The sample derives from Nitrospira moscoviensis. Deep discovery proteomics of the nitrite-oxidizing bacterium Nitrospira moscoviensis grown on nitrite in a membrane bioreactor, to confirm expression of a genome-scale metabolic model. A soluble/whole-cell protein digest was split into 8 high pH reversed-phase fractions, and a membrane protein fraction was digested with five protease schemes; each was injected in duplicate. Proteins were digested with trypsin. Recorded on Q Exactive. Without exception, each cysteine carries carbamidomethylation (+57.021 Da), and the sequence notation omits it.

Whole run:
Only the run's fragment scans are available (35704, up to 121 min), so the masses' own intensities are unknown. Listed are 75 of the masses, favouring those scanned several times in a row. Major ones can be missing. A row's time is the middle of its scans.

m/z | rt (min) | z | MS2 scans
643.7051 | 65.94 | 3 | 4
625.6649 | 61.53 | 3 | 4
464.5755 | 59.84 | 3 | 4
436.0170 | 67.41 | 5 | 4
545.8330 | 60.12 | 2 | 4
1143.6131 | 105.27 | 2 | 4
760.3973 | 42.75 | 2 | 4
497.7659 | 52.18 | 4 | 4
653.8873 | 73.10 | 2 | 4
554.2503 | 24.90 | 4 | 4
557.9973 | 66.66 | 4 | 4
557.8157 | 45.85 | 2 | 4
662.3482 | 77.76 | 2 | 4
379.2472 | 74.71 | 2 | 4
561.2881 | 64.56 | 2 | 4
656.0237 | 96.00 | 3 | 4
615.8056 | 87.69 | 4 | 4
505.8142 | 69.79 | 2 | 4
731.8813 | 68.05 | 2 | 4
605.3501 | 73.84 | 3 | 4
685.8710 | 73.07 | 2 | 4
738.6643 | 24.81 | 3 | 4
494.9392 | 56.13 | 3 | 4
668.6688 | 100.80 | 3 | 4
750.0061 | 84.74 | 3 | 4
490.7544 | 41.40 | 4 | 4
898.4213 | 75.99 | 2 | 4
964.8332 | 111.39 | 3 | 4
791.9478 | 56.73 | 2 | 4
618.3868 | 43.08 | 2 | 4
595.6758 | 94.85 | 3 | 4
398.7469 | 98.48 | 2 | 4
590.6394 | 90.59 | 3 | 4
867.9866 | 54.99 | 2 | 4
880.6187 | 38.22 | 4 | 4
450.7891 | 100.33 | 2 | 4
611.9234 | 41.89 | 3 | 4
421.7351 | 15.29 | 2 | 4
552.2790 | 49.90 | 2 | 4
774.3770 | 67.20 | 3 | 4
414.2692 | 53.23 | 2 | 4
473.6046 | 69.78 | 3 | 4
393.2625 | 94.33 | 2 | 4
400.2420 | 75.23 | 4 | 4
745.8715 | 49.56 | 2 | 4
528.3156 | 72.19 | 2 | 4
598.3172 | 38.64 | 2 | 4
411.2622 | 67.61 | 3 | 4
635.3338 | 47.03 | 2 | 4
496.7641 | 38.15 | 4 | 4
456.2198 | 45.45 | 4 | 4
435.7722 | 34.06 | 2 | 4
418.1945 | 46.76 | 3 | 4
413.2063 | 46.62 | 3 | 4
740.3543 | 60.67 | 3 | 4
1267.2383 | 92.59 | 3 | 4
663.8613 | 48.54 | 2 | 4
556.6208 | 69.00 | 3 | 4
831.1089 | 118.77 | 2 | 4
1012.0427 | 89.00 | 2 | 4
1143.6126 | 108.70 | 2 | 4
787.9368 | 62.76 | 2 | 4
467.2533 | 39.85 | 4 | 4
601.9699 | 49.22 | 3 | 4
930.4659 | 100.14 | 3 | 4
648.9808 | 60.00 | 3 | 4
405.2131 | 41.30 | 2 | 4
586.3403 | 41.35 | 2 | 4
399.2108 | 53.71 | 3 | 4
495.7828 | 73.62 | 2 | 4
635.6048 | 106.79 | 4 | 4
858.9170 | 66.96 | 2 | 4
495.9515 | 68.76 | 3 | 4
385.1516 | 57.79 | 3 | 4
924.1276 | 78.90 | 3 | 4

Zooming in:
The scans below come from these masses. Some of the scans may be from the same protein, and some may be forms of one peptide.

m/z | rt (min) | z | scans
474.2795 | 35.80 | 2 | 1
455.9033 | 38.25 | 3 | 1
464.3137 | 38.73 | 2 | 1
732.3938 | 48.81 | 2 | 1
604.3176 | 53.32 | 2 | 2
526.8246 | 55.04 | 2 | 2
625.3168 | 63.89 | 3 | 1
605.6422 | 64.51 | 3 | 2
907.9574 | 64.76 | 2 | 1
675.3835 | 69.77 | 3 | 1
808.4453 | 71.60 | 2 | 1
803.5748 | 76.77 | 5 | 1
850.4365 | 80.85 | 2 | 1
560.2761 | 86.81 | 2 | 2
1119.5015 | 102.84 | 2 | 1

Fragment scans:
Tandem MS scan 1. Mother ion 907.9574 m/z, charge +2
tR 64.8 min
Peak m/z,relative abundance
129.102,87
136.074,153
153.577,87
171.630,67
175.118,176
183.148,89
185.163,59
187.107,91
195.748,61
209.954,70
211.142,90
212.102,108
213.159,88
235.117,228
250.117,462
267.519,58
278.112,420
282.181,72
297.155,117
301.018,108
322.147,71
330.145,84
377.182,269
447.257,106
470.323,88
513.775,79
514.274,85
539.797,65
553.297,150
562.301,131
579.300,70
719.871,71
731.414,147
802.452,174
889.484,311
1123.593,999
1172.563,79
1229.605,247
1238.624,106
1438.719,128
Fragment annotation:
y1 175.118
y6 731.414
y7 802.452
y8 889.484
y9 2+ 513.775
y10 1123.593
y10 2+ 562.301
y11 1238.624
y13 2+ 719.871
b2 278.112
b3 377.182
y10-H2O 2+ 553.297
a2 250.117
internal VS 187.107
internal PH 235.117
internal PAQ 297.155
internal PHS 322.147
imm Y 136.074
y9 2+ isotope 514.274
Best hit: NYVSLDPHSAPAQIFR
Certainty: 99%
Protein: Alpha-1,4-glucan:maltose-1-phosphate maltosyltransferase (glgE, A0A0K2GI06)

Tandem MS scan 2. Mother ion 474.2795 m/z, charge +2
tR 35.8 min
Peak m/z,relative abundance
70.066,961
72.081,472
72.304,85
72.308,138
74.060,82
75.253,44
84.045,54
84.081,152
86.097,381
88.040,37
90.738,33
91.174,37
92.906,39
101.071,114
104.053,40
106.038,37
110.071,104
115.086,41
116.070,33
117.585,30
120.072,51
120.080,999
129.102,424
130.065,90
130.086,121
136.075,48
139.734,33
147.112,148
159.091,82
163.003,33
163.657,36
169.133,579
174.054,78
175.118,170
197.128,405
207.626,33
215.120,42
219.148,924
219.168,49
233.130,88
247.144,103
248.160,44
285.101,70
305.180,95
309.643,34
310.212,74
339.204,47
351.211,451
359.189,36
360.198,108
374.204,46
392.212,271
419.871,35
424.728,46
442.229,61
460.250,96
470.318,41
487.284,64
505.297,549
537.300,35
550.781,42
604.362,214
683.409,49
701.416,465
Fragment annotation:
y1 147.112
y2 248.160
y3 305.180
y4 392.212
y5 505.297
y6 604.362
y7 701.416
y7 2+ 351.211
b2 247.144
y1-H2O 129.102
y1-NH3 130.086
y4-H2O 374.204
y5-H2O 487.284
y7-H2O 683.409
a2 219.148
internal VP-CO 169.133
internal VP 197.128
internal PVI 310.212
internal ISGT 359.189
imm P 70.066
imm V 72.081
imm T 74.060
imm K-NH3 84.081
imm L/I 86.097
imm F 120.080
Best hit: FVPVISGTK
Certainty: 99%
Protein: CBS domain-containing protein (NITMOv2_1028, A0A0K2G9D0)

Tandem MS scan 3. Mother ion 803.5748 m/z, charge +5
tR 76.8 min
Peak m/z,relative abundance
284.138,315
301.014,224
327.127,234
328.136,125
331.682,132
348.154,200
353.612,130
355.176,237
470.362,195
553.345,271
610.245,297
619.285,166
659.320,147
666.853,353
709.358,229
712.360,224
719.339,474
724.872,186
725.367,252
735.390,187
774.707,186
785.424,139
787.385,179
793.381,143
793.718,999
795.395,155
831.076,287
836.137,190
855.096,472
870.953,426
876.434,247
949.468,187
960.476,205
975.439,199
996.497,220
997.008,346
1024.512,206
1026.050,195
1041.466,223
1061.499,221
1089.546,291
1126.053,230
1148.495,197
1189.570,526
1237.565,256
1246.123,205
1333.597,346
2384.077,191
Fragment annotation:
y11 2+ 666.853
y12 2+ 735.390
y15 2+ 870.953
y18 2+ 996.497
y22 2+ 1189.570
y22 3+ 793.381
y23 2+ 1246.123
y23 3+ 831.076
y22 3+ isotope 793.718
y18 2+ isotope 997.008
Best hit: NNSPDAGPGDPGSPWAIGAEEGGHTAVHPELGTLEDFRR picked at isotope +3
Certainty: 25%
Close rivals: N[Deamidated]NSPDAGPGDPGSPWAIGAEEGGHTAVHPELGTLEDFRR picked at isotope +2 15%; NN[Deamidated]SPDAGPGDPGSPWAIGAEEGGHTAVHPELGTLEDFRR picked at isotope +2 15%
The extra dalton could be deamidation or an isotope peak.
Protein: Alpha-1,4-glucan:maltose-1-phosphate maltosyltransferase (glgE, A0A0K2GI06), if the peptide is right

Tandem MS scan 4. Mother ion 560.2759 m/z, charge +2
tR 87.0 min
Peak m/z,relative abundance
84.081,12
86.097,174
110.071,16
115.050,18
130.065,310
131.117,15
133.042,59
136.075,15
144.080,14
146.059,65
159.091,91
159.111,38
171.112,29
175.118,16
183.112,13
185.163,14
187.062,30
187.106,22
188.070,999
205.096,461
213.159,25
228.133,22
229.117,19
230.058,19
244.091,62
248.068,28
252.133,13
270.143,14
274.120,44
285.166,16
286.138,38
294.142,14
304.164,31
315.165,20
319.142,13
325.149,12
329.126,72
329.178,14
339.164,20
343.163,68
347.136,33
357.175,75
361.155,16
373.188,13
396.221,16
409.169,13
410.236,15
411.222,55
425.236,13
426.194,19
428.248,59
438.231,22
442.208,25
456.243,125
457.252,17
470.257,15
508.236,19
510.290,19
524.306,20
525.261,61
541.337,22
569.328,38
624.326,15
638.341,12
Fragment annotation:
y1 205.096
y2 304.164
b2 171.112
b3 228.133
b4 357.175
b5 456.243
b6 569.328
y3-H2O 373.188
b4-H2O 339.164
b5-H2O 438.231
a4 329.178
a5 428.248
internal GGE 244.091
internal GEV 286.138
internal CSV-H2O 329.126
internal CSV 347.136
internal LCS 361.155
imm L/I 86.097
imm C(cam) 133.042
imm W 159.091
Best hit: LGGEVLCSVW
Certainty: 99%
Protein: Small ribosomal subunit protein uS8 (rpsH, A0A0K2G9M0)

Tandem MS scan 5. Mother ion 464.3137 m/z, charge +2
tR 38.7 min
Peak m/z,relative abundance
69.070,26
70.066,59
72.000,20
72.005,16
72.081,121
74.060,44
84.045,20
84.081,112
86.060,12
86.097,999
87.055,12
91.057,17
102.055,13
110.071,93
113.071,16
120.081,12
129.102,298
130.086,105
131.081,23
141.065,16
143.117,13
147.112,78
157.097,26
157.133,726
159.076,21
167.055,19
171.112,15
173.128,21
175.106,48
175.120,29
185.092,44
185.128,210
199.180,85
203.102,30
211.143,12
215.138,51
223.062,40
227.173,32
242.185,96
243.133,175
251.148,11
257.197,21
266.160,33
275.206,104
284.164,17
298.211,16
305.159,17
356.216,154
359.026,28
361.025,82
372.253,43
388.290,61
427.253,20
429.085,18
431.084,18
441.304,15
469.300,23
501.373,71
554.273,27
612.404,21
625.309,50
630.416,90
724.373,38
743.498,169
Fragment annotation:
y1 147.112
y2 275.206
y3 388.290
y4 501.373
y5 630.416
y6 743.498
y6 2+ 372.253
b2 185.128
b3 298.211
b4 427.253
y1-H2O 129.102
y1-NH3 130.086
y2-H2O 257.197
y5-H2O 612.404
a2 157.133
internal IL-CO 199.180
internal LE-CO 215.138
internal IL 227.173
internal LK 242.185
internal LE 243.133
internal ILE 356.216
internal ILEI 469.300
imm E-H2O 84.045
imm K-NH3 84.081
imm L/I 86.097
imm E 102.055
Best hit: AILEILKK
Certainty: 99%
Protein: Small ribosomal subunit protein uS8 (rpsH, A0A0K2G9M0)

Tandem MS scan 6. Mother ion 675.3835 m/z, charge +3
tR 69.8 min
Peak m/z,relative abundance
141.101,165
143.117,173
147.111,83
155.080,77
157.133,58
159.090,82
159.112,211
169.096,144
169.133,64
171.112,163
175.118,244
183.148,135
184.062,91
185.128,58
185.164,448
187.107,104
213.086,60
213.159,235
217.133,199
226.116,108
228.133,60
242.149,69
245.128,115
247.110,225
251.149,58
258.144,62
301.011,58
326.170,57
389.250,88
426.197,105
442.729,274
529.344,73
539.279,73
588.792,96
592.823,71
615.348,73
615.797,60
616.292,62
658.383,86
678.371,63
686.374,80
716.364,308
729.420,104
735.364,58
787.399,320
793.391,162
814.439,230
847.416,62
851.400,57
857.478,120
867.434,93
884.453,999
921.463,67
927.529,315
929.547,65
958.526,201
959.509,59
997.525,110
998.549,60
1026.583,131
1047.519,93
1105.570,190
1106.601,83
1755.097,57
Fragment annotation:
y1 175.118
y7 716.364
y8 787.399
y9 884.453
y9 2+ 442.729
y10 997.525
b3 389.250
b5 615.348
b6 686.374
b7 814.439
b8 927.529
b9 1026.583
y9-NH3 867.434
a6 658.383
internal PAG 226.116
internal PEAQ 426.197
internal PEAQL 539.279
Best hit: KLFPEAQLVLPAGGQEAVR picked at isotope +1
Certainty: 99%
Protein: CBS domain-containing protein (NITMOv2_1028, A0A0K2G9D0)

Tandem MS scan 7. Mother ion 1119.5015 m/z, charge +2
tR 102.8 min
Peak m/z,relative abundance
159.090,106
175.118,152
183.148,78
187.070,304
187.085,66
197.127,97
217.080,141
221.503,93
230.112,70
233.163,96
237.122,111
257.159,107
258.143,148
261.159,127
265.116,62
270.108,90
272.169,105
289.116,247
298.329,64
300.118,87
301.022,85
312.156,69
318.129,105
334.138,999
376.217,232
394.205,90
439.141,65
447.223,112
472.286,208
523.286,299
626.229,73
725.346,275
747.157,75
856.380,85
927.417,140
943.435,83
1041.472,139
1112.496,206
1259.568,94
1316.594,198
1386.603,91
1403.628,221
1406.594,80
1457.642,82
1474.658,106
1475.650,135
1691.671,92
Fragment annotation:
y3 376.217
y4 523.286
y6 725.346
y7 856.380
y8 927.417
y9 1041.472
y10 1112.496
y11 1259.568
y12 1316.594
y13 1403.628
y14 1474.658
b2 187.070
b3 334.138
b4 447.223
y2-H2O 257.159
y2-NH3 258.143
y13-NH3 1386.603
y14-NH3 1457.642
internal TD 217.080
internal TQ 230.112
internal FI-CO 233.163
internal FI 261.159
internal TDT-H2O 300.118
internal TDT 318.129
y14 isotope 1475.650
Best hit: DAFITDTASGFANAMSDFTQK
Certainty: 99%
Protein: Haemolysin-type calcium binding-related domain-containing protein (NITMOv2_1155, A0A0K2G9D8)

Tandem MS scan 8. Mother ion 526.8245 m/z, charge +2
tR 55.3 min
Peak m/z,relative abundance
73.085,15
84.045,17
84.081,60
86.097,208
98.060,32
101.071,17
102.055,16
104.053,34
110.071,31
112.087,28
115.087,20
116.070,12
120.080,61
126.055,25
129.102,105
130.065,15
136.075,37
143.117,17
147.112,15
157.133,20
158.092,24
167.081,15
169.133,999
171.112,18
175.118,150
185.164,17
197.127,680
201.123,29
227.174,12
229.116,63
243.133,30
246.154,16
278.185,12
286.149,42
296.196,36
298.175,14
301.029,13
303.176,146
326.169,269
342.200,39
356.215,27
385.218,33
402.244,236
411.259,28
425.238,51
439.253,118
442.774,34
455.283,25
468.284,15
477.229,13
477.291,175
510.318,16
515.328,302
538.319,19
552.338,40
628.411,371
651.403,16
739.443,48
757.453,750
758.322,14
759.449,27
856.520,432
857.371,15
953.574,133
Fragment annotation:
y1 175.118
y2 246.154
y3 303.176
y4 402.244
y5 515.328
y6 628.411
y7 757.453
y8 856.520
y9 953.574
y9 2+ 477.291
b2 197.127
b3 296.196
b4 425.238
b5 538.319
b6 651.403
y1-NH3 158.092
y3-NH3 286.149
y4-NH3 385.218
y7-H2O 739.443
y9-H2O 2+ 468.284
b3-H2O 278.185
a2 169.133
internal VE-CO 201.123
internal LL 227.174
internal VE 229.116
internal EL 243.133
internal PVE 326.169
internal VEL 342.200
internal ELL 356.215
internal PVEL 439.253
internal VELL 455.283
internal PVELL 552.338
imm E-H2O 84.045
imm L/I 86.097
imm E 102.055
imm R-NH3 112.087
Best hit: VPVELLVGAR
Certainty: 99%
Protein: Alpha-1,4-glucan:maltose-1-phosphate maltosyltransferase (glgE, A0A0K2GI06)

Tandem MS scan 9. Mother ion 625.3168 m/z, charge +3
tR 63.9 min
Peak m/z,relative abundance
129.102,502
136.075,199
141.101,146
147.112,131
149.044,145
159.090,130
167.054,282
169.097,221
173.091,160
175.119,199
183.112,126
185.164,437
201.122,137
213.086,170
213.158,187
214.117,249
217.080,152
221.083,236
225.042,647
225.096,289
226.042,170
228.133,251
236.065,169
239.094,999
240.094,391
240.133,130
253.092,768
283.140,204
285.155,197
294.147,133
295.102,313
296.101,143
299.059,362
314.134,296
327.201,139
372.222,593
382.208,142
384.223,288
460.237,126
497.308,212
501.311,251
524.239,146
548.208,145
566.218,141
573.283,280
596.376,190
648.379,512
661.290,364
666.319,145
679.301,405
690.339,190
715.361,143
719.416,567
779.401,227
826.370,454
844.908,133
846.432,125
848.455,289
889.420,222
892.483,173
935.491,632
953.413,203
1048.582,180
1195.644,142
Fragment annotation:
y1 147.112
y4 501.311
y5 648.379
y6 719.416
y7 848.455
y8 935.491
y9 1048.582
y10 1195.644
b2 253.092
b5 566.218
b6 679.301
b7 826.370
y1-H2O 129.102
b5-H2O 548.208
b6-H2O 661.290
a2 225.096
internal PDT 314.134
Best hit: DHPDTIFLSEAFTRPK
Certainty: 99%
Protein: Alpha-1,4-glucan:maltose-1-phosphate maltosyltransferase (glgE, A0A0K2GI06)
Apparently also in the isolation window: IVGGVAVINVGAATETEM[Oxidation]K, charge 3, m/z 625.67; its peaks: b2 213.158, y2 294.147, b4 327.201, b6 497.308, y4 524.239, b7 596.376, y9 953.413

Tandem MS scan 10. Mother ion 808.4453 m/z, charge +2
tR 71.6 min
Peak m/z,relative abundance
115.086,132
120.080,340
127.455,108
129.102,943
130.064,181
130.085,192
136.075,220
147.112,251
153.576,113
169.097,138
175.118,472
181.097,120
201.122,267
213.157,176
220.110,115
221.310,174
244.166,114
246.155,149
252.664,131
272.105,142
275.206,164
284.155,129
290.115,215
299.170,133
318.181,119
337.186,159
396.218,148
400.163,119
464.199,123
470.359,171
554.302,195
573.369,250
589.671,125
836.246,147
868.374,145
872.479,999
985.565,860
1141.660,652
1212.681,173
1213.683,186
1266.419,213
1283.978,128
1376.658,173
Fragment annotation:
y1 175.118
y5 573.369
y8 872.479
y9 985.565
y11 1141.660
y12 1212.681
b2 201.122
internal SMA-H2O 272.105
internal SMA 290.115
internal AAGV 299.170
y12 isotope 1213.683
Best hit: ISMAAGVLPSDVVVTR picked at isotope +1
Certainty: 90%
Protein: Haemolysin-type calcium binding-related domain-containing protein (NITMOv2_1155, A0A0K2G9D8)

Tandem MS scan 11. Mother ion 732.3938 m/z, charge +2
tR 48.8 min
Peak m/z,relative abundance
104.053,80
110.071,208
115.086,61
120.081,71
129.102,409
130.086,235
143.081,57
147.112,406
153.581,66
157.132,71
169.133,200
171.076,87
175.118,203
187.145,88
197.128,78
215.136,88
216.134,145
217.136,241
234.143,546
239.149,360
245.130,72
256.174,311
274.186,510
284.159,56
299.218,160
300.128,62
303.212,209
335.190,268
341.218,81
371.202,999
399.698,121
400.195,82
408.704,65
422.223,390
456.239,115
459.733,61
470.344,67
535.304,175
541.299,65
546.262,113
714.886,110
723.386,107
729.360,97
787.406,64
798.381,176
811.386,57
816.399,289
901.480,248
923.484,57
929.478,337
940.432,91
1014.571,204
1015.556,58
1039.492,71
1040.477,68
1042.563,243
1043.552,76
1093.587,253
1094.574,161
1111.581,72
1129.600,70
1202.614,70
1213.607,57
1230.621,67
Fragment annotation:
y1 147.112
y2 234.143
y3 335.190
y4 422.223
y5 535.304
y9 923.484
y11 1093.587
b2 256.174
b3 371.202
b5 541.299
b7 729.360
b8 816.399
b8 2+ 408.704
b9 929.478
b10 1042.563
b11 1129.600
y1-H2O 129.102
y1-NH3 130.086
y2-H2O 216.134
b2-NH3 239.149
b8-H2O 798.381
b8-H2O 2+ 399.698
b8-NH3 2+ 400.195
b9-H2O 2+ 456.239
b11-H2O 1111.581
b12-NH3 1213.607
a9 901.480
a10 1014.571
precursor-H2O 2+ 723.386
imm M 104.053
Best hit: VRN[Deamidated]GIGMSILSTSK
Certainty: 99%
Protein: Small ribosomal subunit protein uS8 (rpsH, A0A0K2G9M0)

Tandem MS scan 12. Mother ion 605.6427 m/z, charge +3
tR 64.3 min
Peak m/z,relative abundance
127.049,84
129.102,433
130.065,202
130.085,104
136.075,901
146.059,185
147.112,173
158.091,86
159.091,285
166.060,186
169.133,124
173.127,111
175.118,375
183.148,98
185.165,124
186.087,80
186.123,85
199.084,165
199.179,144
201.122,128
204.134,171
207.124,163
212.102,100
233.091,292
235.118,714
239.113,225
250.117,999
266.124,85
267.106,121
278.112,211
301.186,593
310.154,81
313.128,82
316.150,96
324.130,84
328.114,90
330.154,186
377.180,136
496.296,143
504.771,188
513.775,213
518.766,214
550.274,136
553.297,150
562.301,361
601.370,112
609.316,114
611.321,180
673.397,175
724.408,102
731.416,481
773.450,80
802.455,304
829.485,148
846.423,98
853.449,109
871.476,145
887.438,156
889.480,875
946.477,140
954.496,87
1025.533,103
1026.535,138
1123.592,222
Same neutral mass as scan 1, in a different charge state and at about the same time. The peaks in common include that scan's b3, y1, y6, y7, y8, y9 2+, y10 and y10 2+.
Fragment annotation:
y1 175.118
y6 731.416
y7 802.455
y8 889.480
y9 1026.535
y9 2+ 513.775
y10 1123.592
y10 2+ 562.301
b2 278.112
b3 377.180
y1-NH3 158.091
y8-H2O 871.476
y9-H2O 2+ 504.771
y10-H2O 2+ 553.297
a2 250.117
internal SL-CO 173.127
internal SL 201.122
internal PH-CO 207.124
internal PH 235.118
internal SLD 316.150
imm Y 136.075
Best hit: NYVSLDPHSAPAQIFR
Certainty: 99%
Protein: Alpha-1,4-glucan:maltose-1-phosphate maltosyltransferase (glgE, A0A0K2GI06)

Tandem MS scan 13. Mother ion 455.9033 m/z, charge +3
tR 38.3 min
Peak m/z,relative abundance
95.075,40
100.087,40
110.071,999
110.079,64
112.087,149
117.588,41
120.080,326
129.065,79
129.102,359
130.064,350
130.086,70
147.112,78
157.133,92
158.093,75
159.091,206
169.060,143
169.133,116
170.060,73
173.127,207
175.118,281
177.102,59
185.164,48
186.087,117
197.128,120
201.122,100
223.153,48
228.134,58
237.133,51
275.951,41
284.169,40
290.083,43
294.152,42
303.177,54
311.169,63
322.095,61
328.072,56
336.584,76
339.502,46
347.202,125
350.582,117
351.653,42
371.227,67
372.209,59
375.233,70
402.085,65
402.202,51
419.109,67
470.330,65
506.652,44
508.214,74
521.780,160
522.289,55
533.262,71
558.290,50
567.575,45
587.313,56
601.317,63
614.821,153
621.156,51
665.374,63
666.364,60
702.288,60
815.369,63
Fragment annotation:
y1 175.118
y3 375.233
y5 587.313
y6 2+ 372.209
y9 2+ 521.780
y10 2+ 614.821
y1-NH3 158.093
imm H 110.071
imm R-NH3 112.087
imm W 159.091
Best hit: HWAIDRPDSLR
Certainty: 99%
Protein: Alpha-1,4-glucan:maltose-1-phosphate maltosyltransferase (glgE, A0A0K2GI06)

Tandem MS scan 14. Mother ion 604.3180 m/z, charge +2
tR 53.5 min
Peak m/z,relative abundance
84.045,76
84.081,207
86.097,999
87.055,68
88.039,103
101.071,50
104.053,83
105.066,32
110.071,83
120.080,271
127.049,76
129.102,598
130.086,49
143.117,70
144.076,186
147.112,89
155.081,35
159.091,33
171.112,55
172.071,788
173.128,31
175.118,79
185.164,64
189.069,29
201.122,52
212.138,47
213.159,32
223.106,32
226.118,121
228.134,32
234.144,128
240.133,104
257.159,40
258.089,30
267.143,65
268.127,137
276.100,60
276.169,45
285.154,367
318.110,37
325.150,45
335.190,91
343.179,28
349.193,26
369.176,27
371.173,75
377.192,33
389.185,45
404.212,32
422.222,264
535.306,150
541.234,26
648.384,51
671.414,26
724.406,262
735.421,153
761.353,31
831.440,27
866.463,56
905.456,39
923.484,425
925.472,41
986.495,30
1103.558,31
Compared with scan 11, this peptide measures about 256.15 Da lighter. The peaks in common include scan 11's y1, y2, y3, y4, y5 and y9. Moved by the same mass: scan 11's b5 to 285.154 (b3 here).
Fragment annotation:
y1 147.112
y2 234.144
y3 335.190
y4 422.222
y5 535.306
y6 648.384
y7 735.421
y8 866.463
y9 923.484
b2 172.071
b3 285.154
y1-H2O 129.102
y1-NH3 130.086
y4-H2O 404.212
b3-H2O 267.143
b3-NH3 268.127
b4-NH3 325.150
a1 87.055
a2 144.076
a3 257.159
internal GI-CO 143.117
internal GI 171.112
internal SI-CO 173.128
internal GM 189.069
internal SI 201.122
internal GIG 228.134
internal GMS-H2O 258.089
internal GMS 276.100
internal IGMS 389.185
imm K-NH3 84.081
imm L/I 86.097
imm M 104.053
Best hit: NGIGMSILSTSK
Certainty: 99%
Protein: Small ribosomal subunit protein uS8 (rpsH, A0A0K2G9M0)

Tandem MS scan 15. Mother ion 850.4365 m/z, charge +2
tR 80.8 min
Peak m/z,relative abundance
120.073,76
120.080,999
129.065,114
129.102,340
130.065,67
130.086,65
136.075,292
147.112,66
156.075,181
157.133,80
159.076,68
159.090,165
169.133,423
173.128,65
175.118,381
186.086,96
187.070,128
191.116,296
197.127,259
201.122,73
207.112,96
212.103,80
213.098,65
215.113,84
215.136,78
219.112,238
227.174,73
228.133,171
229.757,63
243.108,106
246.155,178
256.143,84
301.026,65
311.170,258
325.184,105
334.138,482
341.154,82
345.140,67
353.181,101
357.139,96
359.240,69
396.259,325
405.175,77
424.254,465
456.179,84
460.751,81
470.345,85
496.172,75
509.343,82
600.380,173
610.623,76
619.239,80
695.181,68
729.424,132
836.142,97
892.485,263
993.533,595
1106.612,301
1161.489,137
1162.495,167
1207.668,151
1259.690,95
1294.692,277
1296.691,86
Fragment annotation:
y1 175.118
y2 246.155
y3 359.240
y5 600.380
y6 729.424
y7 892.485
y8 993.533
y9 1106.612
y10 1207.668
y11 1294.692
b2 219.112
b3 334.138
b4 405.175
a2 191.116
internal AS 159.076
internal AD 187.070
internal TL-H2O 197.127
internal TL 215.136
internal LL 227.174
internal ADAS 345.140
imm F 120.080
imm Y 136.075
Best hit: FADASTLTYEQLLAR picked at isotope +1
Certainty: 99%
Protein: Haemolysin-type calcium binding-related domain-containing protein (NITMOv2_1155, A0A0K2G9D8)

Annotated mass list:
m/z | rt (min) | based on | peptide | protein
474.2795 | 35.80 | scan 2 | FVPVISGTK | CBS domain-containing protein (A0A0K2G9D0)
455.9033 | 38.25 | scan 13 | HWAIDRPDSLR | glgE
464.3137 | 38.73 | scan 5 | AILEILKK | rpsH
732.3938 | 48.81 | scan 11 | VRN[Deamidated]GIGMSILSTSK | rpsH
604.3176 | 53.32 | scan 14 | NGIGMSILSTSK | rpsH
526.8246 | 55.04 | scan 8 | VPVELLVGAR | glgE
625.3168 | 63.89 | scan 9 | DHPDTIFLSEAFTRPK | glgE
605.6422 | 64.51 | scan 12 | NYVSLDPHSAPAQIFR | glgE
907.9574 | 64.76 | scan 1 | NYVSLDPHSAPAQIFR | glgE
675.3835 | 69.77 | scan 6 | KLFPEAQLVLPAGGQEAVR picked at isotope +1 | CBS domain-containing protein (A0A0K2G9D0)
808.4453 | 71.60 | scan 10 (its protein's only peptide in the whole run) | ISMAAGVLPSDVVVTR picked at isotope +1 | Haemolysin-type calcium binding-related domain-containing protein (A0A0K2G9D8) (rests on one peptide)
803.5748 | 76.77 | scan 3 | NNSPDAGPGDPGSPWAIGAEEGGHTAVHPELGTLEDFRR picked at isotope +3 (only a guess) | glgE, if the peptide is right
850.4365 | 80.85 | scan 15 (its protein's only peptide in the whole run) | FADASTLTYEQLLAR picked at isotope +1 | Haemolysin-type calcium binding-related domain-containing protein (A0A0K2G9D8) (rests on one peptide)
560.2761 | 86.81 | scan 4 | LGGEVLCSVW | rpsH
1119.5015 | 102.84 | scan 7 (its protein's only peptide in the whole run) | DAFITDTASGFANAMSDFTQK | Haemolysin-type calcium binding-related domain-containing protein (A0A0K2G9D8) (rests on one peptide)

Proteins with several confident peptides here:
- Scans 1, 8, 9, 12 and 13: 4 peptides of Alpha-1,4-glucan:maltose-1-phosphate maltosyltransferase (glgE, A0A0K2GI06). These scans cover residues 115-124, 402-417, 529-539 and 634-649 of its 664 residues. Scan 3 may belong here too.
- Scans 2 and 6: 2 peptides of CBS domain-containing protein (NITMOv2_1028, A0A0K2G9D0). These scans cover residues 23-41 and 404-412 of its 885 residues.
- Scans 4, 5, 11 and 14: 4 peptides of Small ribosomal subunit protein uS8 (rpsH, A0A0K2G9M0). These scans cover residues 34-41, 96-109 and 122-131 of its 131 residues.
- Scans 7, 10 and 15: 3 peptides of Haemolysin-type calcium binding-related domain-containing protein (NITMOv2_1155, A0A0K2G9D8). These scans cover residues 525-545, 1654-1668 and 1747-1762 of its 3578 residues.